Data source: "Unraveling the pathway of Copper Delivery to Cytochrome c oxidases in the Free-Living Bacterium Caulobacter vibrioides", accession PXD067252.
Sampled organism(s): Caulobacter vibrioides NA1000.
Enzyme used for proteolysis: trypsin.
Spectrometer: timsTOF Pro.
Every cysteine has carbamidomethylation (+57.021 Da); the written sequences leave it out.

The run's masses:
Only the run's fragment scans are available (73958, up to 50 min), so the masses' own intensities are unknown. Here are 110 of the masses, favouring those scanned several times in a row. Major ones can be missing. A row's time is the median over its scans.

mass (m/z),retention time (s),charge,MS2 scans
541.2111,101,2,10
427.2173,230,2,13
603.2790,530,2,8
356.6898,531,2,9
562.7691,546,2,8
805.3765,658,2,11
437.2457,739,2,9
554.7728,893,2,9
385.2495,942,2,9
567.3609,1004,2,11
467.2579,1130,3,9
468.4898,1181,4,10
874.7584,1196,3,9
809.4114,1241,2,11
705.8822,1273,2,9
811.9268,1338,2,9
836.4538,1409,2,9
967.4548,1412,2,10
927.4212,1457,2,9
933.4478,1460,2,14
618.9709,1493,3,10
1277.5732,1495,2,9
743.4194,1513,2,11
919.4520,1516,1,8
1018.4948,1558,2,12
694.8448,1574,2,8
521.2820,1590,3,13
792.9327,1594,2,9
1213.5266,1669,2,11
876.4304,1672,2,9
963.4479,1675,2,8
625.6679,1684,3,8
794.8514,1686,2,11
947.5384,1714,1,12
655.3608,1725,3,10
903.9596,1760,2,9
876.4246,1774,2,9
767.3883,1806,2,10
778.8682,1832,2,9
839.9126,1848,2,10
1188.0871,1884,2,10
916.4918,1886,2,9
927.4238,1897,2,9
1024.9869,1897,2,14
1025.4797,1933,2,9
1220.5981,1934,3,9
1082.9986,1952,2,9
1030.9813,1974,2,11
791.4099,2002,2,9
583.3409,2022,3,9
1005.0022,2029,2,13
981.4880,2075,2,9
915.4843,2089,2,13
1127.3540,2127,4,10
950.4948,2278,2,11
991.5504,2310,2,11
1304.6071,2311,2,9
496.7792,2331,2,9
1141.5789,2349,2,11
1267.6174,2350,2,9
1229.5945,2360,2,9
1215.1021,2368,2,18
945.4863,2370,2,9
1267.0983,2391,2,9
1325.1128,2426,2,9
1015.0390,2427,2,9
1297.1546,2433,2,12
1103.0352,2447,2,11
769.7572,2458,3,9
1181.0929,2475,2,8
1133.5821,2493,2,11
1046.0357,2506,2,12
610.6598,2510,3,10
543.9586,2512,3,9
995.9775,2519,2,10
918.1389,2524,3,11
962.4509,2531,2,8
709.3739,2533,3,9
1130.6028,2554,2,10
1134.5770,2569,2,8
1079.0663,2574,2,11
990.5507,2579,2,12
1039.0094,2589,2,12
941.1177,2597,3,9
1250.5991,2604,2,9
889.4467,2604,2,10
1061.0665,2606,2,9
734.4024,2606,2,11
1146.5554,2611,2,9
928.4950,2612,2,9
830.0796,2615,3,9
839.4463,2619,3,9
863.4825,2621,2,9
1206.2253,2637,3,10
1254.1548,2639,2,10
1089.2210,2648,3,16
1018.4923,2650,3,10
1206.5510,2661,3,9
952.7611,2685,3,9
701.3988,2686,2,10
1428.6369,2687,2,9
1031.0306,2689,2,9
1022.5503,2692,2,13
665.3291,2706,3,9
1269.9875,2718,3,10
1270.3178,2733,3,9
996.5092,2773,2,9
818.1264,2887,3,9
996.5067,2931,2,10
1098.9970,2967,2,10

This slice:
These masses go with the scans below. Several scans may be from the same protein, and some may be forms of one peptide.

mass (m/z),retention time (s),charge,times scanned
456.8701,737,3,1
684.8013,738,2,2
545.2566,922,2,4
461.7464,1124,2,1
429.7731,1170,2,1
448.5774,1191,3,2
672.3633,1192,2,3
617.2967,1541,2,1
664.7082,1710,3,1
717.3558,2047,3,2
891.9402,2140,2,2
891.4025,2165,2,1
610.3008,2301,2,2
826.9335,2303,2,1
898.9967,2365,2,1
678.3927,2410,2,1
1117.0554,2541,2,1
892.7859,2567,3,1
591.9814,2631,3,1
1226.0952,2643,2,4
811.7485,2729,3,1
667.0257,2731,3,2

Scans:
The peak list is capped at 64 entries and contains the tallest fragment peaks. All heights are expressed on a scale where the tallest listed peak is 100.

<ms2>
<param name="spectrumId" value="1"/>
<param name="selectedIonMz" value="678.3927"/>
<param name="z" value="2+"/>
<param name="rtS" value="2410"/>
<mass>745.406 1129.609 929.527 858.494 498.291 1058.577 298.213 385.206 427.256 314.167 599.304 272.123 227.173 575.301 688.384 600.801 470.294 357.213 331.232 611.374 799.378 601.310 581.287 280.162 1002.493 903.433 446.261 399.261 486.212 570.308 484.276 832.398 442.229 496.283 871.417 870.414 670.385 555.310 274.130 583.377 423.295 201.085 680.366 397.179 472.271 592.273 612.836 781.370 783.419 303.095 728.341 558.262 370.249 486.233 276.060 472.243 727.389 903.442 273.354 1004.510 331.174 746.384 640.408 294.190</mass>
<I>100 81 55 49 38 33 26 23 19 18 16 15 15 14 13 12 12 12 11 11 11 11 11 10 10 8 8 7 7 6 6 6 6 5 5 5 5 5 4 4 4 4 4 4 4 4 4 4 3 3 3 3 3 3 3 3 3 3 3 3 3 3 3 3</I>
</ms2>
Proposed peptide: LIAEAIGLEDAIK
Chance of being right: 99%
Fragment matches: y7 (745.406), y11 (1129.609), y9 (929.527), y8 (858.494), b5 (498.291), y10 (1058.577), b3 (298.213), IAEA internal (385.206), b4 (427.256), AEA internal (272.123), b2 (227.173), y5 (575.301), y6 (688.384), a5 (470.294), y3 (331.232), b6 (611.374), y4 (446.261), a4 (399.261), y6-H2O (670.385), a6 (583.377), AE internal (201.085), y12-H2O++ (612.836), y7-H2O (727.389)

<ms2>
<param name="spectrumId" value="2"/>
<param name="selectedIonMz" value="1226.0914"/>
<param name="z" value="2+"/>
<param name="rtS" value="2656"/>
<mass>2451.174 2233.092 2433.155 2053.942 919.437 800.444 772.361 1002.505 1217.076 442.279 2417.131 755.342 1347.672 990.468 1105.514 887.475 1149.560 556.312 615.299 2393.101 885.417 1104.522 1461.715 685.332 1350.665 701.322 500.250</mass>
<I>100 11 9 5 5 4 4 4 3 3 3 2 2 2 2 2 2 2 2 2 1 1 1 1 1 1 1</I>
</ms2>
Proposed peptide: MSPLANSAFANPTFDSPFNPGLR
Chance of being right: 99%
Fragment matches: parent (2451.174), y21 (2233.092), b9 (919.437), y7 (800.444), b8 (772.361), y9 (1002.505), parent-H2O++ (1217.076), y4 (442.279), b8-NH3 (755.342), y12 (1347.672), b10 (990.468), y8 (887.475), y10 (1149.560), y5 (556.312), b11 (1104.522), y13 (1461.715), b7 (701.322), b5 (500.250)

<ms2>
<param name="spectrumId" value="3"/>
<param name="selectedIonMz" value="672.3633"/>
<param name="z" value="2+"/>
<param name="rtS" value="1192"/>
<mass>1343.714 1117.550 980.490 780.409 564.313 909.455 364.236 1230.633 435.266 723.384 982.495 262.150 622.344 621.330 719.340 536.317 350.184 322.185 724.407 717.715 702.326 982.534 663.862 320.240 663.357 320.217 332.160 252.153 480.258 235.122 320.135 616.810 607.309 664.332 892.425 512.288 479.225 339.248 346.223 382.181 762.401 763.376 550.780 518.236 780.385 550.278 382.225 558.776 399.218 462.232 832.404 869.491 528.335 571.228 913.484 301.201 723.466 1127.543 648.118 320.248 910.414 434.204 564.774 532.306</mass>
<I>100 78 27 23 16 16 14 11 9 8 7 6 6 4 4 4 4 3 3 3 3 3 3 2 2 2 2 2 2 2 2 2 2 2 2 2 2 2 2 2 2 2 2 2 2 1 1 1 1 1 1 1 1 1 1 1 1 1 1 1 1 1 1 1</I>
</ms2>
Proposed peptide: LLHAEGPNLHSR
Chance of being right: 99%
Fragment matches: parent (1343.714), y10 (1117.550), y9 (980.490), y7 (780.409), b5 (564.313), y8 (909.455), b3 (364.236), y11 (1230.633), b4 (435.266), y6 (723.384), y2 (262.150), b6 (621.330), a5 (536.317), LHA internal (322.185), parent-NH3++ (663.862), parent-H2O++ (663.357), y11-NH3++ (607.309), y8-NH3 (892.425), y4 (512.288), b3-H2O (346.223), y3-NH3 (382.181), y7-H2O (762.401), y7-NH3 (763.376), y10-H2O++ isotope (550.780), y10-H2O++ (550.278), y3 (399.218)

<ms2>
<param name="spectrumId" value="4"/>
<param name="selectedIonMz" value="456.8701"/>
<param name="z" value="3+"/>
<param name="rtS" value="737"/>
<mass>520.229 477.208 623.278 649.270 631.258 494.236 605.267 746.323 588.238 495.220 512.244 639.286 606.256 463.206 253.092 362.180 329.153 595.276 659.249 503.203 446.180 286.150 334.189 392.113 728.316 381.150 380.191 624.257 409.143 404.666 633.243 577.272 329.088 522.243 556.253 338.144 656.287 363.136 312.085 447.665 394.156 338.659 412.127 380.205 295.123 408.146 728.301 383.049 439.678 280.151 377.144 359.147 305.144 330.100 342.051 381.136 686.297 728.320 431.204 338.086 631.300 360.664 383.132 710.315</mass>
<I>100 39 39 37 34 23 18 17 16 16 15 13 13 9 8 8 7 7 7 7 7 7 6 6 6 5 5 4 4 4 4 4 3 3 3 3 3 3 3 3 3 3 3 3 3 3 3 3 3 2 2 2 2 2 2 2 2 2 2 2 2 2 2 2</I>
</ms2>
Proposed peptide: EIHDQPEGCQR
Chance of being right: 99%
Fragment matches: y4 (520.229), b4-H2O (477.208), b5 (623.278), y5 (649.270), y5-H2O (631.258), IHDQ internal (494.236), b5-H2O (605.267), y6 (746.323), b4 (495.220), b5-NH3 (606.256), y3 (463.206), HD internal (253.092), b3-H2O (362.180), y4-NH3 (503.203), y3-NH3 (446.180), y2-NH3 (286.150), y6-H2O (728.316), HDQ internal (381.150), b3 (380.191), b6++ (360.664)

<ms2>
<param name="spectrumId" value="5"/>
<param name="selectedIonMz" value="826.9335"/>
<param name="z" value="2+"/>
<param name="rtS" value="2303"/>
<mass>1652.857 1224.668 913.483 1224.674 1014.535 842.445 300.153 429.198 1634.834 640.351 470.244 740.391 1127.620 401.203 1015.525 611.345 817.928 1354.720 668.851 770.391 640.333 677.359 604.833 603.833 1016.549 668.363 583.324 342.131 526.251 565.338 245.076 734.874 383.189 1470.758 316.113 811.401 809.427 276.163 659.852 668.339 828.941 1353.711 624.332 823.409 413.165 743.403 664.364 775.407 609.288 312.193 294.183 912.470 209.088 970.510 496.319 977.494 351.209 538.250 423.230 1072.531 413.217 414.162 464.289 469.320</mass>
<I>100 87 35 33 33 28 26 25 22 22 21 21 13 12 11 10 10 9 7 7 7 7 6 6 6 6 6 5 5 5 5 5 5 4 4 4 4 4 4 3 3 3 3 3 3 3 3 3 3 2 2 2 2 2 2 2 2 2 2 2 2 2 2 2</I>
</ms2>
Proposed peptide: LADEPLTATTGIGHTR
Chance of being right: 99%
Fragment matches: parent (1652.857), y12 (1224.668), y9 (913.483), y10 (1014.535), y8 (842.445), b3 (300.153), b4 (429.198), y6 (640.351), y4 (470.244), b7 (740.391), y11 (1127.620), a4 (401.203), parent-H2O++ (817.928), y13-NH3++ (668.851), y15++ (770.391), y13++ (677.359), y12-H2O++ (603.833), y13-H2O++ (668.363), y5 (583.324), DEP internal (342.131), b5 (526.251), DE internal (245.076), y14++ (734.874), ADE internal (316.113), y2 (276.163), y13 (1353.711), ADEP internal (413.165), PLT internal (312.193), PLT-H2O internal (294.183), b9 (912.470), y8-NH3++ (413.217)

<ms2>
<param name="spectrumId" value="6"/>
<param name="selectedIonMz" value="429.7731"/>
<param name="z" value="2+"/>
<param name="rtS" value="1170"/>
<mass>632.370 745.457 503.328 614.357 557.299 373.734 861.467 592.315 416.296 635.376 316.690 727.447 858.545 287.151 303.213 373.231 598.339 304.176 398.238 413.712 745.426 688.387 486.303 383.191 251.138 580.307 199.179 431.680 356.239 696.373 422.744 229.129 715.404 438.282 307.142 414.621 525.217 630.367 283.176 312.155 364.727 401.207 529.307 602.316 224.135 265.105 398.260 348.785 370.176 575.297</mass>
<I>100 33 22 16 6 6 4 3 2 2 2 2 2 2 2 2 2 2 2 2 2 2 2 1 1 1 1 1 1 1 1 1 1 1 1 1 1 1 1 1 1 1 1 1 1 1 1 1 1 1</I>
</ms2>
Proposed peptide: LIESLKR
Chance of being right: 99%
Fragment matches: y5 (632.370), y6 (745.457), y4 (503.328), y5-H2O (614.357), y3 (416.296), y5++ (316.690), y6-H2O (727.447), y2 (303.213), y6++ (373.231), y4-NH3 (486.303), a2 (199.179)

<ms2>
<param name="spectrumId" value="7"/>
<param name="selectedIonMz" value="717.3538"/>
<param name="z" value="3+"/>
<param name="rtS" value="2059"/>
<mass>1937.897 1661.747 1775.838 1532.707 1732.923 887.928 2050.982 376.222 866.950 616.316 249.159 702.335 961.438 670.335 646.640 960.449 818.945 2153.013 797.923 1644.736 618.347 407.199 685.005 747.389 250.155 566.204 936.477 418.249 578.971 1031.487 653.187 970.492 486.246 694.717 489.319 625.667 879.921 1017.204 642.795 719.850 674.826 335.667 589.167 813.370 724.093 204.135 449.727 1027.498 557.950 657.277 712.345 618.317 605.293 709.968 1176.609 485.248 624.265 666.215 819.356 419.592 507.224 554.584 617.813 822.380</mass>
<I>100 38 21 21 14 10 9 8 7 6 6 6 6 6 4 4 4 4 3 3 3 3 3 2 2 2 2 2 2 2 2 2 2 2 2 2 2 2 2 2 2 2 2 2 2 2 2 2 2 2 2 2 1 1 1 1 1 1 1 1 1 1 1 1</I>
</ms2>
Proposed peptide: VIYLEEGDYVALDHDSRR
Chance of being right: 99%
Fragment matches: y16 (1937.897), y14 (1661.747), y13 (1532.707), y15++ (887.928), y17 (2050.982), b3 (376.222), y10++ (616.316), y12++ (702.335), y5 (670.335), y16+++ (646.640), y16-H2O++ (960.449), y14-NH3 (1644.736), b5 (618.347), b6 (747.389), y3 (418.249), y5++ (335.667), y7++ (449.727), y8++ (485.248), y14-H2O++ (822.380)

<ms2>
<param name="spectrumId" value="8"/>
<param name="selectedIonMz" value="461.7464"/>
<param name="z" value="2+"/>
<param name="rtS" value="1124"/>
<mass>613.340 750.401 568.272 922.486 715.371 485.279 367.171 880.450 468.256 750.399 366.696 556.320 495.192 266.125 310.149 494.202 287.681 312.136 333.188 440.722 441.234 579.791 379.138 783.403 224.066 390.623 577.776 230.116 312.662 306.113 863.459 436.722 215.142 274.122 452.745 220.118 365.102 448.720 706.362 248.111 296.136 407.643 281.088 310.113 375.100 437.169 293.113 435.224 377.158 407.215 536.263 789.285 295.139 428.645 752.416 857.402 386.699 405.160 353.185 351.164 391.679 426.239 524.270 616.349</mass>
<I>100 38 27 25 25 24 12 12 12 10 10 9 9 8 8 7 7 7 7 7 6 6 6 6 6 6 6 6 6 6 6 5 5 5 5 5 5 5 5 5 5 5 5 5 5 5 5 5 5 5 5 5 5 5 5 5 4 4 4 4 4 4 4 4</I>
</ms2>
Proposed peptide: ATHGAPNVR
Chance of being right: 98%
Fragment matches: y6 (613.340), y7 (750.401), parent (922.486), y4 (485.279), b4 (367.171), y4-NH3 (468.256), y5 (556.320), HGA internal (266.125), b3 (310.149), parent-H2O++ (452.745), THG internal (296.136)

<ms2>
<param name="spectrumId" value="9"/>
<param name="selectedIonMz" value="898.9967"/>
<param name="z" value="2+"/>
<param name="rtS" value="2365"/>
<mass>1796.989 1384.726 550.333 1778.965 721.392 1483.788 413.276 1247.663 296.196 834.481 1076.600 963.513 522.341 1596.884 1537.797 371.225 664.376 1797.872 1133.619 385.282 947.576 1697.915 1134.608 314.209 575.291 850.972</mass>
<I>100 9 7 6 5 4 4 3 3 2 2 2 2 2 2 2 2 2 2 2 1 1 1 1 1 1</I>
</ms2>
Proposed peptide: VTLVHNGIIENFAELK
Chance of being right: 99%
Fragment matches: parent (1796.989), y12 (1384.726), b5 (550.333), b7 (721.392), y13 (1483.788), b4 (413.276), y11 (1247.663), b3-H2O (296.196), b8 (834.481), b10 (1076.600), y8 (963.513), a5 (522.341), y14 (1596.884), b14 (1537.797), y3-H2O (371.225), b6 (664.376), y10 (1133.619), a4 (385.282), b9 (947.576), y15 (1697.915), b3 (314.209)

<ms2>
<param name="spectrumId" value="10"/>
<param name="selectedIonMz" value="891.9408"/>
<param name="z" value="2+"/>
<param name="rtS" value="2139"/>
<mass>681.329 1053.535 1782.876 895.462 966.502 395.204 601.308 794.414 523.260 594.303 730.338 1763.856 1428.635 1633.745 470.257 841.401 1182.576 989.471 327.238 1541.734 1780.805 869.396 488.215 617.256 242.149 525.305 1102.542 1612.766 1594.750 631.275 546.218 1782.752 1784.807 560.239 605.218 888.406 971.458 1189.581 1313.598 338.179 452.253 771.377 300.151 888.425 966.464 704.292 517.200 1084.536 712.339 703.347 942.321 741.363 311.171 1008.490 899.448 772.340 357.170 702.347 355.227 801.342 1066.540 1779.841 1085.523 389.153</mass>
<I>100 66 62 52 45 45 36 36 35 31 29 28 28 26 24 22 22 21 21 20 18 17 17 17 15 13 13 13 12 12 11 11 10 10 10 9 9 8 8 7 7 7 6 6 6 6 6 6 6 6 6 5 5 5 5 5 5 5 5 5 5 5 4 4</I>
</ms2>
Proposed peptide: AVAIDMESATISAQGYR
Chance of being right: 99%
Fragment matches: y6 (681.329), y10 (1053.535), parent (1782.876), y8 (895.462), y9 (966.502), y3 (395.204), b6 (601.308), y7 (794.414), y4 (523.260), y5 (594.303), b7 (730.338), y13 (1428.635), b5 (470.257), y11 (1182.576), b10 (989.471), y14 (1541.734), b3 (242.149), b11 (1102.542), y15 (1612.766), y15-H2O (1594.750), b9 (888.406), b10-H2O (971.458), b12 (1189.581), y12 (1313.598), y2 (338.179), b5-H2O (452.253), y14++ (771.377), b11-H2O (1084.536), b7-H2O (712.339), a7 (702.347)

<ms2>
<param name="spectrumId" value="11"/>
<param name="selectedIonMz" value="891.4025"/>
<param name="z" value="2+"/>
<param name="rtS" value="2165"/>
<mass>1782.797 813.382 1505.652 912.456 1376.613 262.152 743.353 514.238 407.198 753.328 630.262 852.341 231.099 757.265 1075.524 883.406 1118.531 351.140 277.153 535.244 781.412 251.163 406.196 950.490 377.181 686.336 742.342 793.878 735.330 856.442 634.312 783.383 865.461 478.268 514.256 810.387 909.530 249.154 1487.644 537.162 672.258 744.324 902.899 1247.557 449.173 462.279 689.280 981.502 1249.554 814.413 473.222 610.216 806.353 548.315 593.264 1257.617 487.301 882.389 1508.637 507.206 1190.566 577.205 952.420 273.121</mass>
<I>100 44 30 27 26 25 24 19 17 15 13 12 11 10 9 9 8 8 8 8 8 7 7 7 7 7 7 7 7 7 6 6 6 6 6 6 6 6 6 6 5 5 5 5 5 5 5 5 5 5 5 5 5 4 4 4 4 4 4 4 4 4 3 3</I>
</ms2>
Proposed peptide: YLEEGDYVALDHDSR
Chance of being right: 99%
Fragment matches: y7 (813.382), y13 (1505.652), y8 (912.456), y12 (1376.613), y2 (262.152), y4 (514.238), y7++ (407.198), y13++ (753.328), b7-H2O (852.341), y9 (1075.524), b2 (277.153), b4 (535.244), b3 (406.196), y3 (377.181), y6 (742.342), y13-H2O (1487.644), y13-H2O++ (744.324), y11 (1247.557), b6-H2O (689.280), parent-H2O++ (882.389), y10 (1190.566)

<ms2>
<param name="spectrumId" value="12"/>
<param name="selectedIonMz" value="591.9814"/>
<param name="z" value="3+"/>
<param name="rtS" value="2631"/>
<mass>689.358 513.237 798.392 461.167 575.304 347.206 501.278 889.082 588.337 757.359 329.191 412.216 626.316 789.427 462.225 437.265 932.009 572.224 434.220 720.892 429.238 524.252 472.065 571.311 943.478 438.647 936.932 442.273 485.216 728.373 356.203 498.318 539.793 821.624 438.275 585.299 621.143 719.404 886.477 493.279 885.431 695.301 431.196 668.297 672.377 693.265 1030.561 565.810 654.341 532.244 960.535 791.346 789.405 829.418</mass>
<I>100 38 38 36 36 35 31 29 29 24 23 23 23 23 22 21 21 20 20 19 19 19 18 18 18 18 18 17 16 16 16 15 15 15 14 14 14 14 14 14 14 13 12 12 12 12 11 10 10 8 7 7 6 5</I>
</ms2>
Proposed peptide: SGTADVLTALGVNIDATR
Chance of being right: 90%
Fragment matches: y6 (689.358), b6-H2O (513.237), b9-H2O (798.392), y5 (575.304), y3 (347.206), y3-H2O (329.191), b7-H2O (626.316), y4 (462.225), y14-NH3++ (720.892), y11++ (565.810)

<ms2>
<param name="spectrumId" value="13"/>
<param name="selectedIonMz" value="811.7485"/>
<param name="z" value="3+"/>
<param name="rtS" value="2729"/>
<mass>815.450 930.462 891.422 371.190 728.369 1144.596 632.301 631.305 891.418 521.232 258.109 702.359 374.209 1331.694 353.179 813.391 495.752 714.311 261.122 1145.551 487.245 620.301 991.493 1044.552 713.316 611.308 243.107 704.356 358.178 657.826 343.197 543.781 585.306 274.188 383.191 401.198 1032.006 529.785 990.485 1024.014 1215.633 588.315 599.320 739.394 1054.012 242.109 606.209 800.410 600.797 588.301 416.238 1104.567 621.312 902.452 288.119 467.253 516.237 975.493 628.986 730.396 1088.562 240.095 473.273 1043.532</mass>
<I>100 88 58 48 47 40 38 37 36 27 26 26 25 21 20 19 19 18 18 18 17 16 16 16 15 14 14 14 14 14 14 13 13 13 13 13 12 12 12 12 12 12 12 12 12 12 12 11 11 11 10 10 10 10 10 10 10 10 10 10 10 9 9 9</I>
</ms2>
Proposed peptide: QEIPYPYVLDATIDLNQADVR
Chance of being right: 99%
Fragment matches: y7 (815.450), y8 (930.462), b7 (891.422), b3 (371.190), b6 (728.369), y10 (1144.596), b5 (631.305), b2 (258.109), y6 (702.359), IPY internal (374.209), b3-H2O (353.179), PY internal (261.122), NQ internal (243.107), PYP internal (358.178), a3 (343.197), y2 (274.188), y18++ (1032.006), b8 (990.485), y11 (1215.633), y5 (588.315), y11-H2O++ (599.320), PYVLD internal (588.301), DAT internal (288.119), y19++ (1088.562), b2-H2O (240.095), PYVL internal (473.273), y9 (1043.532)

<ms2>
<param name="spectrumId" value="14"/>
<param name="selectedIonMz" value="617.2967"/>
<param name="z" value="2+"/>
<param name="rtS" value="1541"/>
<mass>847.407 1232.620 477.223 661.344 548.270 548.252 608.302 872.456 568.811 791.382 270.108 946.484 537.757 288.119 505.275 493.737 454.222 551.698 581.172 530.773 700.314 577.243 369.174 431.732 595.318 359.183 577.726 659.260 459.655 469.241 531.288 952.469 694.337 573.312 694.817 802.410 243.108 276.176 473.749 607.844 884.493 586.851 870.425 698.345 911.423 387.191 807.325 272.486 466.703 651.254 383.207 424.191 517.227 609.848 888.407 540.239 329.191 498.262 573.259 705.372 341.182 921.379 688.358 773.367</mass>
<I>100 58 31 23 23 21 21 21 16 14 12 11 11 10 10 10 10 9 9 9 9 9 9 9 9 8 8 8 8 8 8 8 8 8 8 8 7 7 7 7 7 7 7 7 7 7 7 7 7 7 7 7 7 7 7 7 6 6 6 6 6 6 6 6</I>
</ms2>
Proposed peptide: GETVGEIAACAR
Chance of being right: 90%
Fragment matches: y8 (847.407), y4 (477.223), y6 (661.344), y5 (548.270), parent-H2O++ (608.302), b3-H2O (270.108), y9 (946.484), b3 (288.119), b4-H2O (369.174), y9++ (473.749), b4 (387.191), b6 (573.259), y7-NH3 (773.367)

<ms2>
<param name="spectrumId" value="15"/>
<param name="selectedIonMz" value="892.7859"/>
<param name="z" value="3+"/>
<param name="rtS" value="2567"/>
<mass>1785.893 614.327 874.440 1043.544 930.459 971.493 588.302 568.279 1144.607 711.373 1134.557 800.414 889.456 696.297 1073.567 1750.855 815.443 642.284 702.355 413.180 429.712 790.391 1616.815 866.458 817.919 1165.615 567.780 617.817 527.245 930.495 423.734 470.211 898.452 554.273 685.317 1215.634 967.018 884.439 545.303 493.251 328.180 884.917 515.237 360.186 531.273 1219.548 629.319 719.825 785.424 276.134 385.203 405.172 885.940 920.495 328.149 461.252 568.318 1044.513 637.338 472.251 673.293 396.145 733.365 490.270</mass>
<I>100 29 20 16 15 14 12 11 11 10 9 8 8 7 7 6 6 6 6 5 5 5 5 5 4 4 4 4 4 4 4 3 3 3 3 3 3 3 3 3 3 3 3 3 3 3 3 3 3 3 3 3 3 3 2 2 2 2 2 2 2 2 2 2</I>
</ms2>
Against scan 13, the neutral mass is about 243.11 Da heavier. Shared peaks include that scan's y5, y6, y7, y8, y9, y10 and y11. Shifted by that mass: scan 13's b6 to 971.493 (b8 here), b7 to 1134.557 (b9 here).
Proposed peptide: SRQEIPYPYVLDATIDLNQADVR
Chance of being right: 90%
Fragment matches: y16-NH3 (1785.893), b5 (614.327), b7 (874.440), y9 (1043.544), y8 (930.459), b8 (971.493), y5 (588.302), y10 (1144.607), b6 (711.373), b9 (1134.557), y7 (815.443), y6 (702.355), b14-NH3 (1616.815), b9++ (567.780), y6-NH3 (685.317), y11 (1215.634)
Probably mixed in: WPETQAAIVNMVEAAR, 2+, precursor 893.45. Ions: b3 (413.180), y5 (545.303), b5 (642.284), y7 (790.391), y8 (889.456)

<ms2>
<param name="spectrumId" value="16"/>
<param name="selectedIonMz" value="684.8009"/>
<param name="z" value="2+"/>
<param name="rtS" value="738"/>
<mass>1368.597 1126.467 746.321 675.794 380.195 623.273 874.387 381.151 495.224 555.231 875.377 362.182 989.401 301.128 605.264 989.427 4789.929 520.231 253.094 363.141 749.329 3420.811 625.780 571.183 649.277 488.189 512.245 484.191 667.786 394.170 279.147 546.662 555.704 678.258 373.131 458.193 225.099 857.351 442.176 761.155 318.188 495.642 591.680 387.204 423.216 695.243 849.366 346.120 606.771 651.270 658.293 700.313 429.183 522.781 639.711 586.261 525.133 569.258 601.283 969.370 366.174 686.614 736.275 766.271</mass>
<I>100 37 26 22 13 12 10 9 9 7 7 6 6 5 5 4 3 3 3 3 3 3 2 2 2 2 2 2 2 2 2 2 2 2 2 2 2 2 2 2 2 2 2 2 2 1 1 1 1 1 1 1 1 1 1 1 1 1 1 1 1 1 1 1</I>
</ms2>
Same neutral mass as scan 4, at another charge and at about the same time. The peaks in common include scan 4's b3, b4, b5, y4, y5 and y6.
Proposed peptide: EIHDQPEGCQR
Chance of being right: 99%
Fragment matches: parent (1368.597), y9 (1126.467), y6 (746.321), parent-H2O++ (675.794), b3 (380.195), b5 (623.273), y7 (874.387), HDQ internal (381.151), b4 (495.224), y9-NH3++ (555.231), b3-H2O (362.182), y8 (989.401), b5-H2O (605.264), y4 (520.231), HD internal (253.094), y5 (649.277), HD-CO internal (225.099), y7-NH3 (857.351), b7 (849.366), GCQ internal (346.120), y7-NH3++ (429.183)

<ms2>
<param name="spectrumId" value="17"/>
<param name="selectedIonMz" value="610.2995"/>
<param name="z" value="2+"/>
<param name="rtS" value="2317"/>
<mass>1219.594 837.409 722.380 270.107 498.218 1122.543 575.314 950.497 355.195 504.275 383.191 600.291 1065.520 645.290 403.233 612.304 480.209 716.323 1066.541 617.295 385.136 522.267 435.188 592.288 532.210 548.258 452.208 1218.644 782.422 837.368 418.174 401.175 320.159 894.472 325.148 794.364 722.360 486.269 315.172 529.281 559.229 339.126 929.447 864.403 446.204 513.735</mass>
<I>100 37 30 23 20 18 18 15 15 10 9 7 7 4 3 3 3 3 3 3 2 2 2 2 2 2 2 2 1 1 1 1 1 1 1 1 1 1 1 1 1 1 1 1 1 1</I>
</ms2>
Proposed peptide: PGDIDFATLDR
Chance of being right: 99%
Fragment matches: parent (1219.594), y7 (837.409), y6 (722.380), b3 (270.107), b5 (498.218), y10 (1122.543), y5 (575.314), y8 (950.497), a4 (355.195), y4 (504.275), b4 (383.191), y9 (1065.520), b6 (645.290), y3 (403.233), b5-H2O (480.209), b7 (716.323), a6 (617.295), DFAT internal (435.188), FAT internal (320.159), y4-H2O (486.269)

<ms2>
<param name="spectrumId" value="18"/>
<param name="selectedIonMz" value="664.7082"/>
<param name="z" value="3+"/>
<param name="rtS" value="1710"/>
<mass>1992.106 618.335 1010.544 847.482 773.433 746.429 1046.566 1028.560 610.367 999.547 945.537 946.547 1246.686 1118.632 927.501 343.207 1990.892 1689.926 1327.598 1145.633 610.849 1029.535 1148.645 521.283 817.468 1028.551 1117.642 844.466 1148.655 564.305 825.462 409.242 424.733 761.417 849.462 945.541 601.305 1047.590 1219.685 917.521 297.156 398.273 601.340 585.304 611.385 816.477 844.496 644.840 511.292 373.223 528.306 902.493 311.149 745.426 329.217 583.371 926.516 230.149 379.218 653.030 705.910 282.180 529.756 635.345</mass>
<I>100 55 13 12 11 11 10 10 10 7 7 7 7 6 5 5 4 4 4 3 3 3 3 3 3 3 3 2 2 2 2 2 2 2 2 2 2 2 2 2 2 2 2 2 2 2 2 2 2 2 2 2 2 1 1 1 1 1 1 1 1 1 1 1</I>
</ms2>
Proposed peptide: VSRPGIYATTVTKPAQFR
Chance of being right: 99%
Fragment matches: parent (1992.106), y5 (618.335), y7 (847.482), b7 (773.433), y6 (746.429), b10 (1046.566), b6 (610.367), y8 (946.547), b12 (1246.686), b9-H2O (927.501), b3 (343.207), b11 (1145.633), b10-NH3 (1029.535), y10 (1148.645), y4 (521.283), b10-H2O (1028.551), a11 (1117.642), b8 (844.466), b11-H2O++ (564.305), y15++ (825.462), y5-NH3 (601.305), y9 (1047.590), y11 (1219.685), PAQ internal (297.156), y11-H2O++ (601.340), a8 (816.477), VTK internal (329.217), TK internal (230.149)

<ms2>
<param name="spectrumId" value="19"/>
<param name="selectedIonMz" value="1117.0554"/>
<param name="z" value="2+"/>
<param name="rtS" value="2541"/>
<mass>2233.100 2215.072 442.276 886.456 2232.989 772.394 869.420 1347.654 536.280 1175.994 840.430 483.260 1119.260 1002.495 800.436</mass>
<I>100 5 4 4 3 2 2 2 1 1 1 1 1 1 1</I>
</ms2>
Compared with scan 2, the neutral mass is about 218.07 Da lighter. Shared peaks include that scan's y4, y7, y9 and y12. Shifted by that mass: scan 2's b7 to 483.260 (b5 here), b10 to 772.394 (b8 here).
Proposed peptide: PLANSAFANPTFDSPFNPGLR
Chance of being right: 90%
Fragment matches: parent (2233.100), y4 (442.276), b8 (772.394), b9-NH3 (869.420), y12 (1347.654), b6-H2O (536.280), b5 (483.260), y9 (1002.495), y7 (800.436)

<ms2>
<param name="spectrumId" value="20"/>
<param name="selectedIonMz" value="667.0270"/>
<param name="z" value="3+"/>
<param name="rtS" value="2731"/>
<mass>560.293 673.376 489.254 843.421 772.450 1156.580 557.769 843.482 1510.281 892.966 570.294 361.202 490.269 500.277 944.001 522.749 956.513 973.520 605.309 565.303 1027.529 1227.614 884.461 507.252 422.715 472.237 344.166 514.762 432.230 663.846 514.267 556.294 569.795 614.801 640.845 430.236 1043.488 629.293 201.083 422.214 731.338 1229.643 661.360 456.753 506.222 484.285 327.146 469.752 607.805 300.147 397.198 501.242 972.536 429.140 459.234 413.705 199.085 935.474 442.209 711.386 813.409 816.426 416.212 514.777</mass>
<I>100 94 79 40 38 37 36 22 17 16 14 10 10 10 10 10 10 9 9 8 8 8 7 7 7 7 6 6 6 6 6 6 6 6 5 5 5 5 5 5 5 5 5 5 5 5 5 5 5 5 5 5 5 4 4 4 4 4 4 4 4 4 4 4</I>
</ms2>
Proposed peptide: LTEDRLDIAEAVLAGAWR
Chance of being right: 99%
Fragment matches: y5 (560.293), y6 (673.376), y4 (489.254), b7 (843.421), y7 (772.450), b10 (1156.580), y8 (843.482), y16++ (892.966), y2 (361.202), b8 (956.513), b11-H2O++ (605.309), b9 (1027.529), b11 (1227.614), y16-NH3++ (884.461), y4-NH3 (472.237), y2-NH3 (344.166), y3 (432.230), b12++ (663.846), b9++ (514.267), b10-H2O++ (569.795), b7++ (422.214), parent-NH3+++ (661.360), b8-H2O++ (469.752), y9 (972.536), b7-NH3++ (413.705), b13-H2O++ (711.386)

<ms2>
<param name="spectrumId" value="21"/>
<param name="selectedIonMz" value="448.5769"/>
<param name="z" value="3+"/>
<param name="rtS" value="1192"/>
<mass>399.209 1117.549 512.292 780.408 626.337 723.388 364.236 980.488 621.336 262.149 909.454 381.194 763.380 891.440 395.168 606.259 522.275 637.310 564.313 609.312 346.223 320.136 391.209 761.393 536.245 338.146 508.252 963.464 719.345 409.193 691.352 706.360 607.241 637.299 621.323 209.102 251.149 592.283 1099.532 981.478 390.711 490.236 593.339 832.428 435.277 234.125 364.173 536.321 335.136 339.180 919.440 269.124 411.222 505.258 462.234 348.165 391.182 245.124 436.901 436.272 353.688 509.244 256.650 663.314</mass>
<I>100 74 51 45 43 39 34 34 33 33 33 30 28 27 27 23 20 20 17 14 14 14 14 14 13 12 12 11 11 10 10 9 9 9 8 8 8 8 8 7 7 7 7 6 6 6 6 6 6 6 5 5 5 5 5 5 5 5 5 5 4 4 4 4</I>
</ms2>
The same neutral mass as scan 3, in a different charge state and at about the same time. Recurring here: that scan's y2, y3, y4, y6, y7, y8, y9 and y10.
Proposed peptide: LLHAEGPNLHSR
Chance of being right: 99%
Fragment matches: y3 (399.209), y10 (1117.549), y4 (512.292), y7 (780.408), y5 (626.337), y6 (723.388), b3 (364.236), y9 (980.488), b6 (621.336), y2 (262.149), y8 (909.454), y3-H2O (381.194), y7-NH3 (763.380), y8-H2O (891.440), HAEG internal (395.168), b5 (564.313), y5-NH3 (609.312), b3-H2O (346.223), HAE-H2O internal (320.136), HAE internal (338.146), y9-NH3 (963.464), y6-NH3 (706.360), HA internal (209.102), LH internal (251.149), y10-H2O (1099.532), y7++ (390.711), a6 (593.339), b8 (832.428), b4 (435.277), a5 (536.321), GPN internal (269.124), y2-NH3 (245.124), y6-NH3++ (353.688), y4++ (256.650)

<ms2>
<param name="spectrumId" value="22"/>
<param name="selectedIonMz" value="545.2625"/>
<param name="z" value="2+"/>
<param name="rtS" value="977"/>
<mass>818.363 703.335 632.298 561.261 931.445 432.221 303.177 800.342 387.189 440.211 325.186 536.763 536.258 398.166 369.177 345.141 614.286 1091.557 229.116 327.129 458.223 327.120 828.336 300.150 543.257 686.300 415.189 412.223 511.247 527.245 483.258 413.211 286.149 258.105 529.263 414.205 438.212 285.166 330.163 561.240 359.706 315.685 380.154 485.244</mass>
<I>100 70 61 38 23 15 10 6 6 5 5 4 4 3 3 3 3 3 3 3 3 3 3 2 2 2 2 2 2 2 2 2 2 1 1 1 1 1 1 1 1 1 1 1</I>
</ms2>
Proposed peptide: GTIDAAEEQR
Chance of being right: 99%
Fragment matches: y7 (818.363), y6 (703.335), y5 (632.298), y4 (561.261), y8 (931.445), y3 (432.221), y2 (303.177), b4 (387.189), b5-H2O (440.211), parent-H2O++ isotope (536.763), parent-H2O++ (536.258), b4-H2O (369.177), y5-H2O (614.286), ID internal (229.116), b5 (458.223), y4-H2O (543.257), y3-NH3 (415.189), b6-H2O (511.247), y2-NH3 (286.149), b6 (529.263), y3-H2O (414.205), y2-H2O (285.166), TID internal (330.163)

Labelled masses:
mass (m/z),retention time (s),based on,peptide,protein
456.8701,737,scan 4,EIHDQPEGCQR,glmS
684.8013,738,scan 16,EIHDQPEGCQR,glmS
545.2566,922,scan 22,GTIDAAEEQR,glmS
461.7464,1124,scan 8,ATHGAPNVR,glmS
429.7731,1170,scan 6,LIESLKR,glmS
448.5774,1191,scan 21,LLHAEGPNLHSR,amn
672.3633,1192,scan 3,LLHAEGPNLHSR,amn
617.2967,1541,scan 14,GETVGEIAACAR,trpD
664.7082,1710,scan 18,VSRPGIYATTVTKPAQFR,amn
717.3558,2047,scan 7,VIYLEEGDYVALDHDSRR,glmS
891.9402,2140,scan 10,AVAIDMESATISAQGYR,amn
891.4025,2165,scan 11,YLEEGDYVALDHDSR,glmS
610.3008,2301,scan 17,PGDIDFATLDR,glmS
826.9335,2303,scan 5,LADEPLTATTGIGHTR,glmS
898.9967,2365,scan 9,VTLVHNGIIENFAELK,glmS
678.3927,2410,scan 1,LIAEAIGLEDAIK,glmS
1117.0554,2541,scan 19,PLANSAFANPTFDSPFNPGLR,Uncharacterized protein (A0A0H3CAT4)
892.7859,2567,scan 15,SRQEIPYPYVLDATIDLNQADVR,amn
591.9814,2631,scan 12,SGTADVLTALGVNIDATR,trpD
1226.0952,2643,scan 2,MSPLANSAFANPTFDSPFNPGLR,Uncharacterized protein (A0A0H3CAT4)
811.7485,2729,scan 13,QEIPYPYVLDATIDLNQADVR,amn
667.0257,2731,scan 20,LTEDRLDIAEAVLAGAWR,Uncharacterized protein (A0A0H3CAT4)

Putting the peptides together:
- Scans 1, 4, 5, 6, 7, 8, 9, 11, 16, 17 and 22: 10 peptides of Glutamine--fructose-6-phosphate aminotransferase [isomerizing] (glmS, Q9ABV2). These scans cover residues 17-23, 58-73, 75-83, 93-108, 203-220, 255-265, 281-291, 420-429 and 440-452 of its 606 residues.
- Scans 2, 19 and 20: 3 peptides of Uncharacterized protein (CCNA_03118, A0A0H3CAT4). These scans cover residues 1-41 of its 79 residues.
- Scans 3, 10, 13, 15, 18 and 21: 5 peptides of AMP nucleosidase (amn, A0A0H3C461). These scans cover residues 74-91, 114-136, 399-415 and 462-473 of its 484 residues.
- Scans 12 and 14: 2 peptides of Anthranilate phosphoribosyltransferase (trpD, B8GWP8). These scans cover residues 51-62 and 120-137 of its 341 residues.